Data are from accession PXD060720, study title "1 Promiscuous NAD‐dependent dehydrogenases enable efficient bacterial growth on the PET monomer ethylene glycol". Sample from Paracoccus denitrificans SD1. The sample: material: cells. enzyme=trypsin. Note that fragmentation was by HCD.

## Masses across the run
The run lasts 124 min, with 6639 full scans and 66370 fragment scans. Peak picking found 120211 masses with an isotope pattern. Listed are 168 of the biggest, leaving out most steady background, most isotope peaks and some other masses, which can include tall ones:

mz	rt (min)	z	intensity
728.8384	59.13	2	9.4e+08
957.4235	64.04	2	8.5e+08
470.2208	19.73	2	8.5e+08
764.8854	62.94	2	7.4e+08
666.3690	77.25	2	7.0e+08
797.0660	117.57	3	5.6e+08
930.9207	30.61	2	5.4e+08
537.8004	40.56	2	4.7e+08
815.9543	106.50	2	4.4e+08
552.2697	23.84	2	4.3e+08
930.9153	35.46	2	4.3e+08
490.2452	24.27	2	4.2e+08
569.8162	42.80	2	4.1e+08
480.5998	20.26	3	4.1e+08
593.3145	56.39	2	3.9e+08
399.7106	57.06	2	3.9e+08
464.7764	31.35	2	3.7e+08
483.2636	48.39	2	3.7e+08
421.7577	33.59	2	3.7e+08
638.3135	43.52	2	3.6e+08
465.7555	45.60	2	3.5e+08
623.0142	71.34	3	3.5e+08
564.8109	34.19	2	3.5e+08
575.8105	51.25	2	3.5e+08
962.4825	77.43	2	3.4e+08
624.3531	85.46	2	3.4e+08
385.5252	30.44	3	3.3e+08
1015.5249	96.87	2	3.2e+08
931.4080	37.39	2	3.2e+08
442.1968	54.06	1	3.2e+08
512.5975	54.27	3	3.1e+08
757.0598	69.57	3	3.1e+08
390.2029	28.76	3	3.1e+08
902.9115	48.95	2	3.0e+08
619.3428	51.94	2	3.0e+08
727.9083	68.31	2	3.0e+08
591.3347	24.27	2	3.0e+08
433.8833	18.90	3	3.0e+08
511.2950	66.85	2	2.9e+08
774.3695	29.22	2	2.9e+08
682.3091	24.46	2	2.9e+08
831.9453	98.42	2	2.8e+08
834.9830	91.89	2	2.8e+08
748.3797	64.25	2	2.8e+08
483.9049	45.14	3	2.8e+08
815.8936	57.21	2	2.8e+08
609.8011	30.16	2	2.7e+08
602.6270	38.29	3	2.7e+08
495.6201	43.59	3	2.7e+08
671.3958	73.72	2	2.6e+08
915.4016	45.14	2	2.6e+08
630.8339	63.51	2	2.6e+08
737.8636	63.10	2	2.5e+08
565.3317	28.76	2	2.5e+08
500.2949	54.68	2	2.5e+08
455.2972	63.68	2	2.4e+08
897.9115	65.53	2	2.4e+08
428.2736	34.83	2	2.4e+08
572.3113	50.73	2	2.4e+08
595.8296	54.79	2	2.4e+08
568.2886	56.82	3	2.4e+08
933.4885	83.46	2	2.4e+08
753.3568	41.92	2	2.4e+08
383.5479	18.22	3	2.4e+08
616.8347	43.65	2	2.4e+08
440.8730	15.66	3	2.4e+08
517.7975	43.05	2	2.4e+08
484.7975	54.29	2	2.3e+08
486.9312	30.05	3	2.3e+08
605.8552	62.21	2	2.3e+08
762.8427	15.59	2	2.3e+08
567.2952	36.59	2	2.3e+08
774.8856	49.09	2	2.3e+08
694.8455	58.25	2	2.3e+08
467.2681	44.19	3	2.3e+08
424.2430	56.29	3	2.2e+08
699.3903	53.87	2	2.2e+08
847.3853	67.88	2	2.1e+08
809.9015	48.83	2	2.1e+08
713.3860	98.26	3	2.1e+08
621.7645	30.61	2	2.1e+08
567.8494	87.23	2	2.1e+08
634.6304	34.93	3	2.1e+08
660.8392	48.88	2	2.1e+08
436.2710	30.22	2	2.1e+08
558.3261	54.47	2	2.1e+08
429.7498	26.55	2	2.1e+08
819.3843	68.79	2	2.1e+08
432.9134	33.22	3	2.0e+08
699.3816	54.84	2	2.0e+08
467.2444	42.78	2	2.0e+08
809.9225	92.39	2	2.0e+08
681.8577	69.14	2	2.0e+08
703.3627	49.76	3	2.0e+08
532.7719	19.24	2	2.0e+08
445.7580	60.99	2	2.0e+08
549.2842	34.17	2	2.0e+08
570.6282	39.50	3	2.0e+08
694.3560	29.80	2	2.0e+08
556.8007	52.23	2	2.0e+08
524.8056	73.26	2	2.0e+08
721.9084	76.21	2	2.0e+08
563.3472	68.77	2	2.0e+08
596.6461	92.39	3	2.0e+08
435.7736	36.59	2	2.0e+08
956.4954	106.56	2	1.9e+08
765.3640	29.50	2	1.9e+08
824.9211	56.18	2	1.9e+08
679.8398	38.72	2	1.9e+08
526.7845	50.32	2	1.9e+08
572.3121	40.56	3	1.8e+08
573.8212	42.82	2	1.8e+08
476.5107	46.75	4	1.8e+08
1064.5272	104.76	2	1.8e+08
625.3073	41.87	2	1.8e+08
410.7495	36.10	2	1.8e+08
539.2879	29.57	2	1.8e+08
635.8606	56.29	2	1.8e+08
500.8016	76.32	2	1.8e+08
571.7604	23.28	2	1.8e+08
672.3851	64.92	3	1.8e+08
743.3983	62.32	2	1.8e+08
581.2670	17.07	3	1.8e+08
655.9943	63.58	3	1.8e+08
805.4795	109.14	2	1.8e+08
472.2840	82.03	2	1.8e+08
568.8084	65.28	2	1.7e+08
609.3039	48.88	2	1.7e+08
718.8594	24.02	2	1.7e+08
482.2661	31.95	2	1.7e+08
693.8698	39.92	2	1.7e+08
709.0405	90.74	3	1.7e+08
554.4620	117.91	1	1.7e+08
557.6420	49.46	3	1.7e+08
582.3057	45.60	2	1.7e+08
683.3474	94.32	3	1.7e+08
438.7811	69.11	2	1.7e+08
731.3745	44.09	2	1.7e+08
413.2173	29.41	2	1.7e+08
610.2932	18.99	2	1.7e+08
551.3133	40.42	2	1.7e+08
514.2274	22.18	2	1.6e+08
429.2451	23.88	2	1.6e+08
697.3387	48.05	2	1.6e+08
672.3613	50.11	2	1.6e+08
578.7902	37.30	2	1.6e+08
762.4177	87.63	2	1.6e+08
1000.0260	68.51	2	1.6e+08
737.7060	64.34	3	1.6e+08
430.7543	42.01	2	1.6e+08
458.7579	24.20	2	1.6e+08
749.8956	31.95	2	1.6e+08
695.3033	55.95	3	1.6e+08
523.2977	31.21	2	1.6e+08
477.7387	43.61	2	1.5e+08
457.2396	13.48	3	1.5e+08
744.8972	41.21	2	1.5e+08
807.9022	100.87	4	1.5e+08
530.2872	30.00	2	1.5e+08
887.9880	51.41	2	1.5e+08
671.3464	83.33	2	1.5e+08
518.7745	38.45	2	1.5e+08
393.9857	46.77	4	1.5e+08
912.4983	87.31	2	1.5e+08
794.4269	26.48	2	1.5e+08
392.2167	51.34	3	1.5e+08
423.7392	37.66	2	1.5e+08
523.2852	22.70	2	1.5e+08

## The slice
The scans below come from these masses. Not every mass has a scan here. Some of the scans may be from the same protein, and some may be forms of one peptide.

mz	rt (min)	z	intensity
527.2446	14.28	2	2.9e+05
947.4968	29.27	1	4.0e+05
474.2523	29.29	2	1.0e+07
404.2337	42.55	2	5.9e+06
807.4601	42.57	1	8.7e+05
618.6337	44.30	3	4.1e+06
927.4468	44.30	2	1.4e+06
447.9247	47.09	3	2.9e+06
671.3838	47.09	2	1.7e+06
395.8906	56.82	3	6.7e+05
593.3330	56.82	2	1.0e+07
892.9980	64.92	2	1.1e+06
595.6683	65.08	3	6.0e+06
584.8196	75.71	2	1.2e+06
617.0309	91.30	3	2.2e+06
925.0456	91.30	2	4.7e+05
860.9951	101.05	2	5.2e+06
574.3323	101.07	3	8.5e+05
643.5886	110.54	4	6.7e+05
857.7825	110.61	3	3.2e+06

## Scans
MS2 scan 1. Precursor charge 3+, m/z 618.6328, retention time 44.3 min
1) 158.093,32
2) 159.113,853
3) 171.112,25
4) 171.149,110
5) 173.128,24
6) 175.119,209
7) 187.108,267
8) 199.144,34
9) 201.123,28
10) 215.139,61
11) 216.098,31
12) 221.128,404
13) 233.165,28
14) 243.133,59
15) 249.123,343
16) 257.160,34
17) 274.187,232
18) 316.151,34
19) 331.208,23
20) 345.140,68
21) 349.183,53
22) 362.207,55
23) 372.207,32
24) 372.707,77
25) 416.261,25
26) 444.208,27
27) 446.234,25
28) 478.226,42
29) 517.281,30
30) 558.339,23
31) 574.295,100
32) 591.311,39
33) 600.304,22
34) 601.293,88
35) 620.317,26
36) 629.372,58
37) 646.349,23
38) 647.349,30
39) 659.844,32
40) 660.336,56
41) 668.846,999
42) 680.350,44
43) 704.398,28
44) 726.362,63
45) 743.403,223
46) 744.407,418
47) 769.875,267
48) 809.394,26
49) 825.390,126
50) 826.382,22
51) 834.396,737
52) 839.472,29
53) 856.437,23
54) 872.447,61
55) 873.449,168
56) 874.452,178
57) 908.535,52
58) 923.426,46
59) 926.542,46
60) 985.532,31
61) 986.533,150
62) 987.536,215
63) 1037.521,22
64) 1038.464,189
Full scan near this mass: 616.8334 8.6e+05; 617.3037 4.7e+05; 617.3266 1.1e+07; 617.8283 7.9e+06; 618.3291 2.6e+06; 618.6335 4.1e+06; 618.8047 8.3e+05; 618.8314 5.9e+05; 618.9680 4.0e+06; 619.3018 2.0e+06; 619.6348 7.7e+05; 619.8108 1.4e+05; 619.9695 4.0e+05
Top candidate: SVESDPTYRDIIESSR
Estimated confidence: 99%
Runners-up: n/a
Source protein: Pyruvate kinase (Pden_2276, A1B4C4)
Marked peaks:
158.093 → y1-NH3
159.113 → a2
175.119 → y1
187.108 → b2
215.139 → IE-CO internal
243.133 → IE internal
316.151 → b3
349.183 → y3
478.226 → y4
591.311 → y5
620.317 → y10(2+)
659.844 → y11-H2O(2+)
660.336 → y11-NH3(2+)
668.846 → y11(2+)
704.398 → y6
726.362 → y12(2+)
769.875 → y13(2+)
825.390 → y14-H2O(2+)
834.396 → y14(2+)
Likely also present: TFIEPTEQIR, charge 2, m/z 617.33; its peaks: b2 249.123, b3 362.207, y3 416.261, y5 646.349, y6 743.403, y7 872.447, y8 985.532

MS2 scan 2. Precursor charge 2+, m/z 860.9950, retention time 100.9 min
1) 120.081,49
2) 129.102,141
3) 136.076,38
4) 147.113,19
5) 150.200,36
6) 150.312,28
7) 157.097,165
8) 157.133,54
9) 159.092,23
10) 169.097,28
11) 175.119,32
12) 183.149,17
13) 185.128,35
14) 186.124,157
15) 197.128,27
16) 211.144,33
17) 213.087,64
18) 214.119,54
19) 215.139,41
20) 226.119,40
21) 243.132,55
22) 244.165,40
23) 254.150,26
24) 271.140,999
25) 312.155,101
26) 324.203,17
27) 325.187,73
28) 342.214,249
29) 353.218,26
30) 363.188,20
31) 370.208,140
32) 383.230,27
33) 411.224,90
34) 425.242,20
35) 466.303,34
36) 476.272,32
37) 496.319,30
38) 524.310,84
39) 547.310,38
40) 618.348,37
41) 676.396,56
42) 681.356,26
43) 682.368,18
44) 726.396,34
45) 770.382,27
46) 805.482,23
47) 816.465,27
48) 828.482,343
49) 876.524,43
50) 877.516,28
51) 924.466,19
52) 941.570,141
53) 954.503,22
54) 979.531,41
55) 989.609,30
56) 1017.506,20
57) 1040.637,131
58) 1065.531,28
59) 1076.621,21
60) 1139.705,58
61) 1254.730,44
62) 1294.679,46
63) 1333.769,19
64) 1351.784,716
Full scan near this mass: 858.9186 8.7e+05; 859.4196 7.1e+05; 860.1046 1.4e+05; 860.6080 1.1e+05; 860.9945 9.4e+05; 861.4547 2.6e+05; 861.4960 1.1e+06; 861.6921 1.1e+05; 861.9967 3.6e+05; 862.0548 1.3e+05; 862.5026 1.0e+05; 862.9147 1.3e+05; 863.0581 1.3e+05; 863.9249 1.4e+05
Top candidate: GVNVPDVVLPLAALSEK
Estimated confidence: 99%
Runners-up: n/a
Source protein: Pyruvate kinase (Pden_2276, A1B4C4)
Marked peaks:
129.102 → a2
147.113 → y1
157.097 → b2
157.133 → LA-CO internal
183.149 → LP-CO internal
185.128 → LA internal
186.124 → VN-CO internal
197.128 → VP internal
211.144 → LP internal
213.087 → PD internal
214.119 → VN internal
271.140 → b3
312.155 → VPD internal
342.214 → a4
353.218 → PLAA internal
363.188 → y3
370.208 → b4
411.224 → VPDV internal
466.303 → PLAAL internal
476.272 → y4
524.310 → PDVVL internal
547.310 → y5
618.348 → y6
676.396 → y13(2+)
681.356 → b7
828.482 → y8
941.570 → y9
1040.637 → y10
1139.705 → y11
1254.730 → y12
1333.769 → y13-H2O
1351.784 → y13

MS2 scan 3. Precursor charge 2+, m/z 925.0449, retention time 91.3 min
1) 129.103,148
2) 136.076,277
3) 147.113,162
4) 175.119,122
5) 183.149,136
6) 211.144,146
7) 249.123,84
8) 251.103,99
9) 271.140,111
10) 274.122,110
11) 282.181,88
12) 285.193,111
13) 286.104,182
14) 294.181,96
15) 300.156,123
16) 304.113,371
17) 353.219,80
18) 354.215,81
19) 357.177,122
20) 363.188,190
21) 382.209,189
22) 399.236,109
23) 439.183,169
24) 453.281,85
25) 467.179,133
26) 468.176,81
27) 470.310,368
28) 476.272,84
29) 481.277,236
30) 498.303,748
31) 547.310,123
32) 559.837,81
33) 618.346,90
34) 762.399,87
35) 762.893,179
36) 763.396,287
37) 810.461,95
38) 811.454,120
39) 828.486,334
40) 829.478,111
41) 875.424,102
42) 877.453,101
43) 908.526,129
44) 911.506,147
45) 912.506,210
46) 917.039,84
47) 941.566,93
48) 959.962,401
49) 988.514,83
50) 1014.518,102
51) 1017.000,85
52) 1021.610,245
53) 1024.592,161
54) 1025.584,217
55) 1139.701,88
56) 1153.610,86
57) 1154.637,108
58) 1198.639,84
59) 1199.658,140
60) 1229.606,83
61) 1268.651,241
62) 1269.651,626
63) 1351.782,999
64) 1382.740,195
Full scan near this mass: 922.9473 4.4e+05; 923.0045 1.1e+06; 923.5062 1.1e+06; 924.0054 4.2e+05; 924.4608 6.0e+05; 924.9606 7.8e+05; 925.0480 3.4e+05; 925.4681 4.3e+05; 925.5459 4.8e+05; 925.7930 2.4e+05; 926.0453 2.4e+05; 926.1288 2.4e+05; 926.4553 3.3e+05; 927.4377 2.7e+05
Against scan 2, this peptide measures about 128.10 Da heavier. The peaks in common include that scan's y3, y4, y5, y6, y8, y9, y11 and y13. Shifted by that mass: scan 2's b2 to 285.193 (b3 here), b3 to 399.236 (b4 here), b4 to 498.303 (b5 here).
Top candidate: KGVNVPDVVLPLAALSEK
Estimated confidence: 99%
Runners-up: n/a
Source protein: Pyruvate kinase (Pden_2276, A1B4C4)
Marked peaks:
129.103 → y1-H2O
147.113 → y1
271.140 → GVN internal
282.181 → PLA internal
285.193 → b3
353.219 → PLAA internal
363.188 → y3
382.209 → b4-NH3
399.236 → b4
470.310 → a5
476.272 → y4
481.277 → b5-NH3
498.303 → b5
547.310 → y5
559.837 → b11(2+)
618.346 → y6
811.454 → y8-NH3
828.486 → y8
908.526 → b9
941.566 → y9
1021.610 → b10
1139.701 → y11
1351.782 → y13
Likely also present: IADAVMAALPGTTFWNTHGGLSPQYR, charge 3, m/z 925.46; its peaks: y1 175.119, b3 300.156, y8 877.453, y9 1014.518, y11 1229.606

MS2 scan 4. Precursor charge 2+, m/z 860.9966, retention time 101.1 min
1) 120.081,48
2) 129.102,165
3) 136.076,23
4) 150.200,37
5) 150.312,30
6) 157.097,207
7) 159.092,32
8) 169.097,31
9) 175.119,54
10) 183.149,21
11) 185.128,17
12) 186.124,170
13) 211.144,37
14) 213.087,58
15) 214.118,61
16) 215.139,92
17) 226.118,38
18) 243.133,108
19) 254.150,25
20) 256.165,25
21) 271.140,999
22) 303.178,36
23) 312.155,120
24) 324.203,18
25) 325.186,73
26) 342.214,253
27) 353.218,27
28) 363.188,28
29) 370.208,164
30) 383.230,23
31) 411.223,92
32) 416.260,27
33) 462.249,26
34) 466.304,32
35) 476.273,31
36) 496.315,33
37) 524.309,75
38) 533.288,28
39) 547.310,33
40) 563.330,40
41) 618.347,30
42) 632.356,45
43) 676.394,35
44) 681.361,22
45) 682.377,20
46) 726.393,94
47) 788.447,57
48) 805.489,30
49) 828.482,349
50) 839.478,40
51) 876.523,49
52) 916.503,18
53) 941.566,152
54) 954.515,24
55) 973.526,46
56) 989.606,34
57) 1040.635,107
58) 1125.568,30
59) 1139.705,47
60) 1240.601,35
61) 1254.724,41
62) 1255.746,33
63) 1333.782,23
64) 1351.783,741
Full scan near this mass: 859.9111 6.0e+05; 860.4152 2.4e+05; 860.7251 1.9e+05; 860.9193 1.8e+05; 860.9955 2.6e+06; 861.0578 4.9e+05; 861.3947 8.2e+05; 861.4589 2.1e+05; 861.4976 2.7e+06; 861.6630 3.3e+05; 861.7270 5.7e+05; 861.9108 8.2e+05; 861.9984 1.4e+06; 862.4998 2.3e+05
The same precursor as scan 2 and at about the same time. Shared peaks include scan 2's y6, y8, y9, y10, y11, y12, y13 and y13(2+).
Top candidate: GVNVPDVVLPLAALSEK
Estimated confidence: 99%
Runners-up: n/a
Source protein: Pyruvate kinase (Pden_2276, A1B4C4)
Marked peaks:
129.102 → a2
157.097 → b2
183.149 → LP-CO internal
185.128 → LA internal
186.124 → VN-CO internal
211.144 → LP internal
213.087 → PD internal
214.118 → VN internal
256.165 → LAA internal
271.140 → b3
312.155 → VPD internal
342.214 → a4
353.218 → PLAA internal
363.188 → y3
370.208 → b4
411.223 → VPDV internal
466.304 → PLAAL internal
476.273 → y4
524.309 → PDVVL internal
547.310 → y5
618.347 → y6
676.394 → y13(2+)
681.361 → b7
828.482 → y8
941.566 → y9
973.526 → b10-NH3
1040.635 → y10
1139.705 → y11
1254.724 → y12
1333.782 → y13-H2O
1351.783 → y13

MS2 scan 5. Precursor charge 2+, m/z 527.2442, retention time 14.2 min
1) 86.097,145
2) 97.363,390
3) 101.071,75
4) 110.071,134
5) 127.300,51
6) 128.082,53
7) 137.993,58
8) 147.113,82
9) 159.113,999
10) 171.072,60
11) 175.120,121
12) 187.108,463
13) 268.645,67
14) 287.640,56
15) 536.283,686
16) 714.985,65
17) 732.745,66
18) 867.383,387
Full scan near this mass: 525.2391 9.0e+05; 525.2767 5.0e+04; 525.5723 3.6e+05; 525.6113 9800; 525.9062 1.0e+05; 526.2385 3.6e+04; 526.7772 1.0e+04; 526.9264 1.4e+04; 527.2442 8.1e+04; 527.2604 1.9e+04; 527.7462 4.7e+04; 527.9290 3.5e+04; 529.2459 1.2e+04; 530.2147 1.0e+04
Compared with scan 1, this peptide measures about 800.40 Da lighter. Recurring here: that scan's b2 and y1. Moved by the same mass, divided by the ion's charge: that scan's y11(2+) to 268.645 (y4(2+) here).
Top candidate: SVESDPTYR
Estimated confidence: 90%
Runners-up: n/a
Source protein: Pyruvate kinase (Pden_2276, A1B4C4)
Marked peaks:
159.113 → a2
175.120 → y1
187.108 → b2
268.645 → y4(2+)
536.283 → y4
867.383 → y7

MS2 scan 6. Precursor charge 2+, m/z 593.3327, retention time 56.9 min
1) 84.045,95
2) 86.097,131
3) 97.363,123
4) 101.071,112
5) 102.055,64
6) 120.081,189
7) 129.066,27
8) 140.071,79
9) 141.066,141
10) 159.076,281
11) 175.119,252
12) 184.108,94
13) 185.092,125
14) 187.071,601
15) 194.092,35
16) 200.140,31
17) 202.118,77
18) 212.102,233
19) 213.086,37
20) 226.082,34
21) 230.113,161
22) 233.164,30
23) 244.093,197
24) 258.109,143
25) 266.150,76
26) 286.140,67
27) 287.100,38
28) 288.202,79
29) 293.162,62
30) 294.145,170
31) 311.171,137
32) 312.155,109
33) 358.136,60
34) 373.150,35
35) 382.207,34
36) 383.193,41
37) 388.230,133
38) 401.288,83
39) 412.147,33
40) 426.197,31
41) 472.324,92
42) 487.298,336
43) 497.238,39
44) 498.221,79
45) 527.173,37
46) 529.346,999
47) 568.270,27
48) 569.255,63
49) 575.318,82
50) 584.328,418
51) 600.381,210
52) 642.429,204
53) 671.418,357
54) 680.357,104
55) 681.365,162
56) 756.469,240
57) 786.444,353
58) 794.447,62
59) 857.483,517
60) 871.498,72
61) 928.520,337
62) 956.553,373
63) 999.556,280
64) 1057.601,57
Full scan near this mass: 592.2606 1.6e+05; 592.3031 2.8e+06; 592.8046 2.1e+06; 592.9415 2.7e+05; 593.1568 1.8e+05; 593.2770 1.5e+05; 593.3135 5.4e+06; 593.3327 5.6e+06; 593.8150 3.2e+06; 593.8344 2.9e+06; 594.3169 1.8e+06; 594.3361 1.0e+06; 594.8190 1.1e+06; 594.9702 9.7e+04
Top candidate: QTVADAIVAAAR
Estimated confidence: 99%
Runners-up: n/a
Source protein: Pyruvate kinase (Pden_2276, A1B4C4)
Marked peaks:
84.045 → imm(Q-NH3)
86.097 → imm(L/I)
101.071 → a1
175.119 → y1
202.118 → a2
212.102 → b2-H2O
213.086 → b2-NH3
230.113 → b2
286.140 → VAD internal
311.171 → b3-H2O
312.155 → b3-NH3
382.207 → b4-H2O
383.193 → b4-NH3
388.230 → y4
487.298 → y5
497.238 → b5-H2O
498.221 → b5-NH3
568.270 → b6-H2O
569.255 → b6-NH3
584.328 → precursor-H2O(2+)
600.381 → y6
671.418 → y7
786.444 → y8
857.483 → y9
956.553 → y10
1057.601 → y11
Likely also present: GEAGDNIGALLR, charge 2, m/z 593.31; its peaks: b2 187.071, b3 258.109, y2 288.202, y3 401.288, y4 472.324, y5 529.346, y6 642.429, y7 756.469, y8 871.498, y9 928.520, y10 999.556

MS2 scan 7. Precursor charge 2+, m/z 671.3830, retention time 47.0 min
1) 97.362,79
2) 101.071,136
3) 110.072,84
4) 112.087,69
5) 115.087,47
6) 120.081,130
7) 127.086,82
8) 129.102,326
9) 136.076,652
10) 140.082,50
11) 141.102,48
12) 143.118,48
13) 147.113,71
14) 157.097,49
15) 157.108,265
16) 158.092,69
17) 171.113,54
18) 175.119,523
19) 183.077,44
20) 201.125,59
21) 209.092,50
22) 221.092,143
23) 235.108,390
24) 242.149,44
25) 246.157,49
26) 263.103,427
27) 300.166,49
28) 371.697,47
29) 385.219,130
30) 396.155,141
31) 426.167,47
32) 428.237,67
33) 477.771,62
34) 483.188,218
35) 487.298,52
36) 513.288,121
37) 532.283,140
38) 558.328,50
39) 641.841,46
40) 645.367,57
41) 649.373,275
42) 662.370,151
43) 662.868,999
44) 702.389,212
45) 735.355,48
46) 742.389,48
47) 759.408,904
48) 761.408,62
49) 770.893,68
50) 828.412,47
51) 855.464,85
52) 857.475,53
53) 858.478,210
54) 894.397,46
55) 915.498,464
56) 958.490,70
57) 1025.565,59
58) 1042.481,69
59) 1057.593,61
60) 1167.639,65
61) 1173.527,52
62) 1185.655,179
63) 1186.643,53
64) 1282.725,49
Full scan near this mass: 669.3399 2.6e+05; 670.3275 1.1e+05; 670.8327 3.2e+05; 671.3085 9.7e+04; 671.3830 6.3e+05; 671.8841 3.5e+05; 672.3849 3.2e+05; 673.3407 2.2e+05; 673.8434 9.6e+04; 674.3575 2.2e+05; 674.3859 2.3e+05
Against scan 6, this peptide measures about 156.10 Da heavier. The peaks in common include scan 6's y1, y5, y9 and y11.
Top candidate: RQTVADAIVAAAR
Estimated confidence: 99%
Runners-up: n/a
Source protein: Pyruvate kinase (Pden_2276, A1B4C4)
Marked peaks:
101.071 → imm(Q)
112.087 → imm(R-NH3)
157.108 → y1-H2O
158.092 → y1-NH3
175.119 → y1
242.149 → VAA internal
246.157 → y2
300.166 → y3-NH3
371.697 → b7(2+)
385.219 → y8-NH3(2+)
428.237 → b8(2+)
477.771 → b9(2+)
487.298 → y5
513.288 → b10(2+)
662.370 → precursor-H2O(2+)
662.868 → precursor-NH3(2+)
742.389 → b7
855.464 → b8
857.475 → y9
1025.565 → b10
1057.593 → y11
1167.639 → b12
1185.655 → y12
Likely also present: DFYGVGGSAQIAR, charge 2, m/z 670.83; its peaks: b2 263.103, b3 426.167, b4 483.188, y6 645.367, y7 702.389, y8 759.408, y9 858.478, y10 915.498

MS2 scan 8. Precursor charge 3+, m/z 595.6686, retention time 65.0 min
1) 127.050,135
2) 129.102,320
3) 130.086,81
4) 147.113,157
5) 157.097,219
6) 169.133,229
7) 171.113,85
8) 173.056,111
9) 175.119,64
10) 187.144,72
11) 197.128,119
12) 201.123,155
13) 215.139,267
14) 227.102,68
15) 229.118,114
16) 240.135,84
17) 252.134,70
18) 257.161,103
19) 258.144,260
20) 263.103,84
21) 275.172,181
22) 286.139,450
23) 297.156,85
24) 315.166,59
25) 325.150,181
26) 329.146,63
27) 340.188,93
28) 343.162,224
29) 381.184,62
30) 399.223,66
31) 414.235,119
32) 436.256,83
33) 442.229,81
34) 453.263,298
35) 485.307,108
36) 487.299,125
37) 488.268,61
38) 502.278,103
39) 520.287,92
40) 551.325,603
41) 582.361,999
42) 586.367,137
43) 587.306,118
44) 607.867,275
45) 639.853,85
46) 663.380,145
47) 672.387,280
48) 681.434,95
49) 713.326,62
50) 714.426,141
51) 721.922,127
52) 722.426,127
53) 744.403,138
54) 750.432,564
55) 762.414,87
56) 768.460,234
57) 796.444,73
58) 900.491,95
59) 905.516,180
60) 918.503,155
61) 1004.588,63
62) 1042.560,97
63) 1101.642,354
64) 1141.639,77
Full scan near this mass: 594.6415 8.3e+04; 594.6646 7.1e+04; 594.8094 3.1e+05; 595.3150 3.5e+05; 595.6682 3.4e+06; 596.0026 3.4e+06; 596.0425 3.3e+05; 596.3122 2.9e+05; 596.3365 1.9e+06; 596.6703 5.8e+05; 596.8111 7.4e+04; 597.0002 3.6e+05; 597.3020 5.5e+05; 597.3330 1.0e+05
Top candidate: GDLGVELPVHSVPPIQK
Estimated confidence: 99%
Runners-up: n/a
Source protein: Pyruvate kinase (Pden_2276, A1B4C4)
Marked peaks:
129.102 → y1-H2O
130.086 → y1-NH3
147.113 → y1
157.097 → GV internal
169.133 → PV-CO internal
171.113 → LG internal
173.056 → b2
197.128 → PV internal
201.123 → DL-CO internal
229.118 → DL internal
257.161 → y2-H2O
258.144 → a3
275.172 → y2
286.139 → b3
315.166 → a4
325.150 → b4-H2O
340.188 → ELP internal
343.162 → b4
399.223 → LGVE internal
414.235 → a5
436.256 → PPIQ internal
442.229 → b5
453.263 → y8(2+)
485.307 → y4
520.287 → PVHSV internal
551.325 → y10(2+)
582.361 → y5
607.867 → y11(2+)
663.380 → y12-H2O(2+)
672.387 → y12(2+)
681.434 → y6
721.922 → y13(2+)
722.426 → y13(2+) isotope
750.432 → y14(2+)
768.460 → y7
905.516 → y8
1004.588 → y9
1101.642 → y10

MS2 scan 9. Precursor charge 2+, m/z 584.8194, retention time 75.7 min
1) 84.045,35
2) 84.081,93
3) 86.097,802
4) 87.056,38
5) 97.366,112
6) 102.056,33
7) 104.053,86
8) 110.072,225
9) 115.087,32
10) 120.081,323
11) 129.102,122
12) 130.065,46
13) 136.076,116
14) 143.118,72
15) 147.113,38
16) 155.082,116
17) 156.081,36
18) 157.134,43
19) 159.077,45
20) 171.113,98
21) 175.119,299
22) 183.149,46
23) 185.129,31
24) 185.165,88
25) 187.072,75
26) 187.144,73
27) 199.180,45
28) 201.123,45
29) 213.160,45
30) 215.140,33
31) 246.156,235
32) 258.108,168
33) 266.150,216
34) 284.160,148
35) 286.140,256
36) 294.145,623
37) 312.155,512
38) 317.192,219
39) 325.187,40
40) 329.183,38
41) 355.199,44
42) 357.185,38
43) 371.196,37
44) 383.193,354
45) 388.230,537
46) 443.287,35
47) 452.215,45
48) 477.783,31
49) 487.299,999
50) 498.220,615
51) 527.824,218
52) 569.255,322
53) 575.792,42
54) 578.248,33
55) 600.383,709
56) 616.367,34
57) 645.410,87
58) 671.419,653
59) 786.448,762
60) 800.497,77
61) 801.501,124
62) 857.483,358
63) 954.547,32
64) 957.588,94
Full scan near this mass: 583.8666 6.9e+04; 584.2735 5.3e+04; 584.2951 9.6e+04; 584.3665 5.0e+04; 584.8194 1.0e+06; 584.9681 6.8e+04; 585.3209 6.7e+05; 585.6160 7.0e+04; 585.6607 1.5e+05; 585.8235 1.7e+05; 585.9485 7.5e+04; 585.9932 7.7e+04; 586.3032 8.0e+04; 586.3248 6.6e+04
Relative to scan 6, the neutral mass is about 17.03 Da lighter. Recurring here: scan 6's y1, y4, y5, y6, y7, y8 and y9.
Top candidate: (-17.03)-QTVADAIVAAAR
Estimated confidence: 99%
Runners-up: n/a
Source protein: Pyruvate kinase (Pden_2276, A1B4C4)
Marked peaks:
84.045 → a1
86.097 → imm(L/I)
143.118 → VA-CO internal
157.134 → AI-CO internal
159.077 → AD-CO internal
171.113 → VA internal
175.119 → y1
185.129 → AI internal
185.165 → IV-CO internal
187.072 → AD internal
201.123 → TV internal
213.160 → IV internal
246.156 → y2
258.108 → ADA internal
284.160 → a3
286.140 → VAD internal
294.145 → b3-H2O
312.155 → b3
317.192 → y3
355.199 → a4
383.193 → b4
388.230 → y4
487.299 → y5
498.220 → b5
569.255 → b6
600.383 → y6
671.419 → y7
786.448 → y8
857.483 → y9

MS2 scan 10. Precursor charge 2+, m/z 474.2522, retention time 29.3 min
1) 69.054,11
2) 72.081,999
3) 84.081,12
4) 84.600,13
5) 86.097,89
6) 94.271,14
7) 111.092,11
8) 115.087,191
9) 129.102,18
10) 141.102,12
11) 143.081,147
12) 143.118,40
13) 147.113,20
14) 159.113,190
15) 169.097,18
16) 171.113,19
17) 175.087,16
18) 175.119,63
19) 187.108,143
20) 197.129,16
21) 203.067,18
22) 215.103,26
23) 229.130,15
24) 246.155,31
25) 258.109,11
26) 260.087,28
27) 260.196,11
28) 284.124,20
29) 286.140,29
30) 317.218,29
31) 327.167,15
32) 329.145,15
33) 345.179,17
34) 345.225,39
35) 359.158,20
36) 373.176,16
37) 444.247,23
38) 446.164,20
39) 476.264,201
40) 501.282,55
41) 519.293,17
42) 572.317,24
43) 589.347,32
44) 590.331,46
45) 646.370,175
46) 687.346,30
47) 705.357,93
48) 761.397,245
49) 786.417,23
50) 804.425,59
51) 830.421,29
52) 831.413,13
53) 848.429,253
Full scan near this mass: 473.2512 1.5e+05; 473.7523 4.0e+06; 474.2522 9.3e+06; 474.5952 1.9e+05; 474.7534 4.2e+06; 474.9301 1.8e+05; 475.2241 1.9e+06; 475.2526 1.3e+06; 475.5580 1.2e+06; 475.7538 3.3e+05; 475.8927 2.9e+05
Top candidate: VSDGIMVAR
Estimated confidence: 99%
Runners-up: n/a
Source protein: Pyruvate kinase (Pden_2276, A1B4C4)
Marked peaks:
72.081 → imm(V)
86.097 → imm(L/I)
143.118 → GI-CO internal
159.113 → a2
169.097 → b2-H2O
171.113 → GI internal
175.119 → y1
187.108 → b2
203.067 → SD internal
229.130 → y2-NH3
246.155 → y2
260.087 → SDG internal
284.124 → b3-H2O
286.140 → DGI internal
345.225 → y3
359.158 → b4
476.264 → y4
572.317 → y5-NH3
589.347 → y5
646.370 → y6
761.397 → y7
830.421 → y8-H2O
848.429 → y8

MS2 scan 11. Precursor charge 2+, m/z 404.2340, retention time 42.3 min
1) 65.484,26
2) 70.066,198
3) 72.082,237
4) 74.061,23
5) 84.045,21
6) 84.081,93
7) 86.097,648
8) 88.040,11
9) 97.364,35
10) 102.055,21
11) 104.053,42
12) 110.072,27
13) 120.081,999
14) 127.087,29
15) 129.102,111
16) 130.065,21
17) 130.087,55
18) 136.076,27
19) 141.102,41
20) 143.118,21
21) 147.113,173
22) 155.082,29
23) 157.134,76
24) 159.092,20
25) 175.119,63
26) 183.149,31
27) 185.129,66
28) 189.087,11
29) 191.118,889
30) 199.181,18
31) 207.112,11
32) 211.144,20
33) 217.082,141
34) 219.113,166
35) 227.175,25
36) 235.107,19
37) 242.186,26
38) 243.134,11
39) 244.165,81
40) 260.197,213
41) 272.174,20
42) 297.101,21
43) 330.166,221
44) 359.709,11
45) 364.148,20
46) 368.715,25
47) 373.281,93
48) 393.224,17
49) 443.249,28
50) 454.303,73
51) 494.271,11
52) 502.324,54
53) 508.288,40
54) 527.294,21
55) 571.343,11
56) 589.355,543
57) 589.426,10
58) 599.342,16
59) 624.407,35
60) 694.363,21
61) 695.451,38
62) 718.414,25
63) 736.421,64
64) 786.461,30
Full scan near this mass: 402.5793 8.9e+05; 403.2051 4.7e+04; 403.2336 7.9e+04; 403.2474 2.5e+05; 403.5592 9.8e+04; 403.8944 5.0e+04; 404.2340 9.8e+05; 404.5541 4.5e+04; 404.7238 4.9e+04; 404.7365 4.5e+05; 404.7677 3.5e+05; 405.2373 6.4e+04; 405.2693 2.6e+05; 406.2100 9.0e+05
Top candidate: AFSEILK
Estimated confidence: 98%
Runners-up: n/a
Source protein: Pyruvate kinase (Pden_2276, A1B4C4)
Marked peaks:
84.045 → imm(E-H2O)
84.081 → imm(K-NH3)
86.097 → imm(L/I)
102.055 → imm(E)
120.081 → imm(F)
129.102 → y1-H2O
130.087 → y1-NH3
147.113 → y1
189.087 → SE-CO internal
191.118 → a2
199.181 → IL-CO internal
207.112 → FS-CO internal
217.082 → SE internal
219.113 → b2
227.175 → IL internal
235.107 → FS internal
242.186 → y2-H2O
243.134 → EI internal
260.197 → y2
330.166 → SEI internal
359.709 → y6-H2O(2+)
364.148 → FSE internal
368.715 → y6(2+)
373.281 → y3
443.249 → SEIL internal
502.324 → y4
571.343 → y5-H2O
589.355 → y5
718.414 → y6-H2O
736.421 → y6

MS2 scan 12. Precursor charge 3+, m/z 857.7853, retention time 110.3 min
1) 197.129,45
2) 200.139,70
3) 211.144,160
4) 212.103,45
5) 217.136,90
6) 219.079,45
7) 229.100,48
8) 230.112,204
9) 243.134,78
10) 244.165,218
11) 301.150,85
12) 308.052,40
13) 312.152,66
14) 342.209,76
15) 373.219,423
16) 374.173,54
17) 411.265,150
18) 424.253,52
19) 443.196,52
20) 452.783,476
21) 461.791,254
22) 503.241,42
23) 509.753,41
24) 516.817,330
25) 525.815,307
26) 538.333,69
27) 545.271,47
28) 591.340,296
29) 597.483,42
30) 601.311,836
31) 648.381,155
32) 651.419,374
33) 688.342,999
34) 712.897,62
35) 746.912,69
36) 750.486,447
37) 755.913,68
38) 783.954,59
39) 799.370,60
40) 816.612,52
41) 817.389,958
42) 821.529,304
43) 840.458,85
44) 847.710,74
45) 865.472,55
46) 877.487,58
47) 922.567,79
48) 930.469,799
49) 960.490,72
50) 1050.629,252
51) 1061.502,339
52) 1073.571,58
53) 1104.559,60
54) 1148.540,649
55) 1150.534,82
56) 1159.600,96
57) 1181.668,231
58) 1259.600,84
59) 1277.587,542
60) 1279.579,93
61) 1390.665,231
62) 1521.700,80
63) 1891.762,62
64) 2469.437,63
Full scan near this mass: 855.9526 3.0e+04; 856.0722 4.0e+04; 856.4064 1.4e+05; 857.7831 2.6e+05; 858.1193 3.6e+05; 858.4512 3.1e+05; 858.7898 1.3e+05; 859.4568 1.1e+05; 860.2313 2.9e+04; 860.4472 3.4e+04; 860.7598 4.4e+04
Top candidate: AAAKPVIVATQMLESMIESPMPTR
Estimated confidence: 99%
Runners-up: n/a
Source protein: Pyruvate kinase (Pden_2276, A1B4C4)
Marked peaks:
197.129 → PV internal
200.139 → AK internal
212.103 → TQ-H2O internal
219.079 → SM internal
229.100 → PM internal
230.112 → TQ internal
243.134 → LE internal
301.150 → ATQ internal
342.209 → b4
373.219 → y3
374.173 → MLE internal
411.265 → b9(2+)
452.783 → b10-H2O(2+)
461.791 → b10(2+)
516.817 → b11-H2O(2+)
525.815 → b11(2+)
538.333 → b6
591.340 → b12(2+)
601.311 → y5
651.419 → b7
688.342 → y6
746.912 → b15-H2O(2+)
750.486 → b8
755.913 → b15(2+)
799.370 → y7-H2O
817.389 → y7
821.529 → b9
922.567 → b10
930.469 → y8
1050.629 → b11
1061.502 → y9
1148.540 → y10
1181.668 → b12
1277.587 → y11
1390.665 → y12
1521.700 → y13

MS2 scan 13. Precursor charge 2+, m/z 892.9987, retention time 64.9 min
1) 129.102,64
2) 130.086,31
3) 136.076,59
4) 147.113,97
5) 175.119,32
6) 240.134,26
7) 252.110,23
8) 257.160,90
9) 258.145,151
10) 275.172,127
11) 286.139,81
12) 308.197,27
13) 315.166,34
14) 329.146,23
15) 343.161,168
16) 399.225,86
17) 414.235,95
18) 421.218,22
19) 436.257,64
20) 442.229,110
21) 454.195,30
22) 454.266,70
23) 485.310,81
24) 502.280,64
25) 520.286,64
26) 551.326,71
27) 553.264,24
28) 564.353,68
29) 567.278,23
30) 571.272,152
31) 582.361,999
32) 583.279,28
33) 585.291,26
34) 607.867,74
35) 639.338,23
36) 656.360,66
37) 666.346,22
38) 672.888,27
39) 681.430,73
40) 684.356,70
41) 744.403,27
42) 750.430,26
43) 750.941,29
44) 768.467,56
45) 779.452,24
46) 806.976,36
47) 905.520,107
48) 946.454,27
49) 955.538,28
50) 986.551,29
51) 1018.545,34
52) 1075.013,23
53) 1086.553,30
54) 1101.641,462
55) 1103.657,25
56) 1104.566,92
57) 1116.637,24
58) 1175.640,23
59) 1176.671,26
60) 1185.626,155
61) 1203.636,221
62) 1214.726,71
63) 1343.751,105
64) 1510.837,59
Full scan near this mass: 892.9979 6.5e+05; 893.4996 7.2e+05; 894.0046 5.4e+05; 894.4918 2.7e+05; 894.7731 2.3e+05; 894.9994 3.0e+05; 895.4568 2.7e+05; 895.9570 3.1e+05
The same neutral mass as scan 8, at another charge and at about the same time. The peaks in common include that scan's y5, y6, y7, y8, y10, y10(2+), y11(2+) and y14(2+).
Top candidate: GDLGVELPVHSVPPIQK
Estimated confidence: 99%
Runners-up: n/a
Source protein: Pyruvate kinase (Pden_2276, A1B4C4)
Marked peaks:
129.102 → y1-H2O
130.086 → y1-NH3
147.113 → y1
257.160 → y2-H2O
258.145 → a3
275.172 → y2
286.139 → b3
308.197 → PPI internal
315.166 → a4
343.161 → b4
399.225 → LGVE internal
414.235 → a5
421.218 → PVHS internal
436.257 → PPIQ internal
442.229 → b5
485.310 → y4
520.286 → PVHSV internal
551.326 → y10(2+)
553.264 → b6-H2O
571.272 → b6
582.361 → y5
607.867 → y11(2+)
656.360 → a7
666.346 → b7-H2O
681.430 → y6
684.356 → b7
750.430 → y14(2+)
768.467 → y7
806.976 → y15(2+)
905.520 → y8
1086.553 → b11-H2O
1101.641 → y10
1104.566 → b11
1175.640 → a12
1185.626 → b12-H2O
1203.636 → b12
1214.726 → y11
1510.837 → b15

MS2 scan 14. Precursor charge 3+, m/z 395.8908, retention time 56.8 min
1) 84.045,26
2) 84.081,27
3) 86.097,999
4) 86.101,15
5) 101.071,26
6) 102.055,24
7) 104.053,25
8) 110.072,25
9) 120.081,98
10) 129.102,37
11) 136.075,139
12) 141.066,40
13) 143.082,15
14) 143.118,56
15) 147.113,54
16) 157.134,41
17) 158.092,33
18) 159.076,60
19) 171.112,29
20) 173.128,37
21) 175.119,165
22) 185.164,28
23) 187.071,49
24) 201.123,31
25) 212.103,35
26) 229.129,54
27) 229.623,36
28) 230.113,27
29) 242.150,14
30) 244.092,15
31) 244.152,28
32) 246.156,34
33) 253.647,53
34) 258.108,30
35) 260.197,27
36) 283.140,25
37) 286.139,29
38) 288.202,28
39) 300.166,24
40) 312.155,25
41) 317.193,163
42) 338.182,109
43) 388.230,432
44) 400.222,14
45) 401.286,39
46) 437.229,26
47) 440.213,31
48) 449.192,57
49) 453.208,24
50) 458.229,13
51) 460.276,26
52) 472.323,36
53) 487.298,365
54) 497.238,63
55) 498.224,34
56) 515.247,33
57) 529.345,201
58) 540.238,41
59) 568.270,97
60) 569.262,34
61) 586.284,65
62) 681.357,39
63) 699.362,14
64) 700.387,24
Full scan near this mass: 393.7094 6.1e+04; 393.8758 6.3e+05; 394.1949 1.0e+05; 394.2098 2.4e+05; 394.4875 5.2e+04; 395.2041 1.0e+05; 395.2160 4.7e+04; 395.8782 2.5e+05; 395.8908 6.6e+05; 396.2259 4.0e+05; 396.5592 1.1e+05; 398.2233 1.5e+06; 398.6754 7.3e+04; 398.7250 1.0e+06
Same neutral mass as scan 6, in a different charge state and at about the same time. Shared peaks include scan 6's b2, y1, y4 and y5.
Top candidate: QTVADAIVAAAR
Estimated confidence: 99%
Runners-up: n/a
Source protein: Pyruvate kinase (Pden_2276, A1B4C4)
Marked peaks:
84.045 → imm(Q-NH3)
86.097 → imm(L/I)
101.071 → a1
143.082 → AA internal
143.118 → VA-CO internal
158.092 → y1-NH3
171.112 → VA internal
173.128 → TV-CO internal
175.119 → y1
201.123 → TV internal
212.103 → b2-H2O
229.129 → y2-NH3
230.113 → b2
242.150 → VAA internal
244.152 → y5(2+)
246.156 → y2
286.139 → VAD internal
300.166 → y3-NH3
312.155 → b3-NH3
317.193 → y3
388.230 → y4
400.222 → b4
487.298 → y5
497.238 → b5-H2O
498.224 → b5-NH3
515.247 → b5
568.270 → b6-H2O
569.262 → b6-NH3
586.284 → b6
681.357 → b7-H2O
699.362 → b7
Likely also present: GEAGDNIGALLR, charge 3, m/z 395.88; its peaks: b2 187.071, b3 258.108, y2 288.202, y3 401.286, y4 472.323, y5 529.345

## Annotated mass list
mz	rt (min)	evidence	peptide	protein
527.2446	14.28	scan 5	SVESDPTYR	Pyruvate kinase (A1B4C4)
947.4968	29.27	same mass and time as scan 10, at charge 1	VSDGIMVAR	Pyruvate kinase (A1B4C4)
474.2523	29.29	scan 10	VSDGIMVAR	Pyruvate kinase (A1B4C4)
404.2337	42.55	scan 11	AFSEILK	Pyruvate kinase (A1B4C4)
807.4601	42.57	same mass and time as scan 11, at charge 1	AFSEILK	Pyruvate kinase (A1B4C4)
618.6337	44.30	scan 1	SVESDPTYRDIIESSR	Pyruvate kinase (A1B4C4)
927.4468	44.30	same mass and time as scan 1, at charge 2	SVESDPTYRDIIESSR	Pyruvate kinase (A1B4C4)
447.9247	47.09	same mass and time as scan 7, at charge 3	RQTVADAIVAAAR	Pyruvate kinase (A1B4C4)
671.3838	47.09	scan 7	RQTVADAIVAAAR	Pyruvate kinase (A1B4C4)
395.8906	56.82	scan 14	QTVADAIVAAAR	Pyruvate kinase (A1B4C4)
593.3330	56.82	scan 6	QTVADAIVAAAR	Pyruvate kinase (A1B4C4)
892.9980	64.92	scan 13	GDLGVELPVHSVPPIQK	Pyruvate kinase (A1B4C4)
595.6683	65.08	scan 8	GDLGVELPVHSVPPIQK	Pyruvate kinase (A1B4C4)
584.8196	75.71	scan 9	(-17.03)-QTVADAIVAAAR	Pyruvate kinase (A1B4C4)
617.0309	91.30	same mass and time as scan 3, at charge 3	KGVNVPDVVLPLAALSEK	Pyruvate kinase (A1B4C4)
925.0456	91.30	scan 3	KGVNVPDVVLPLAALSEK	Pyruvate kinase (A1B4C4)
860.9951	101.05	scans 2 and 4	GVNVPDVVLPLAALSEK	Pyruvate kinase (A1B4C4)
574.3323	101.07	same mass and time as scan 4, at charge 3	GVNVPDVVLPLAALSEK	Pyruvate kinase (A1B4C4)
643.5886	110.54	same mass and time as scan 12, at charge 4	AAAKPVIVATQMLESMIESPMPTR	Pyruvate kinase (A1B4C4)
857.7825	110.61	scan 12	AAAKPVIVATQMLESMIESPMPTR	Pyruvate kinase (A1B4C4)

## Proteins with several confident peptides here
- Scans 1, 2, 3, 4, 5, 6, 7, 8, 9, 10, 11, 12, 13 and 14: 10 peptides of Pyruvate kinase (Pden_2276, A1B4C4). These scans cover residues 157-174, 226-258, 266-289, 331-346 and 350-362 of its 481 residues.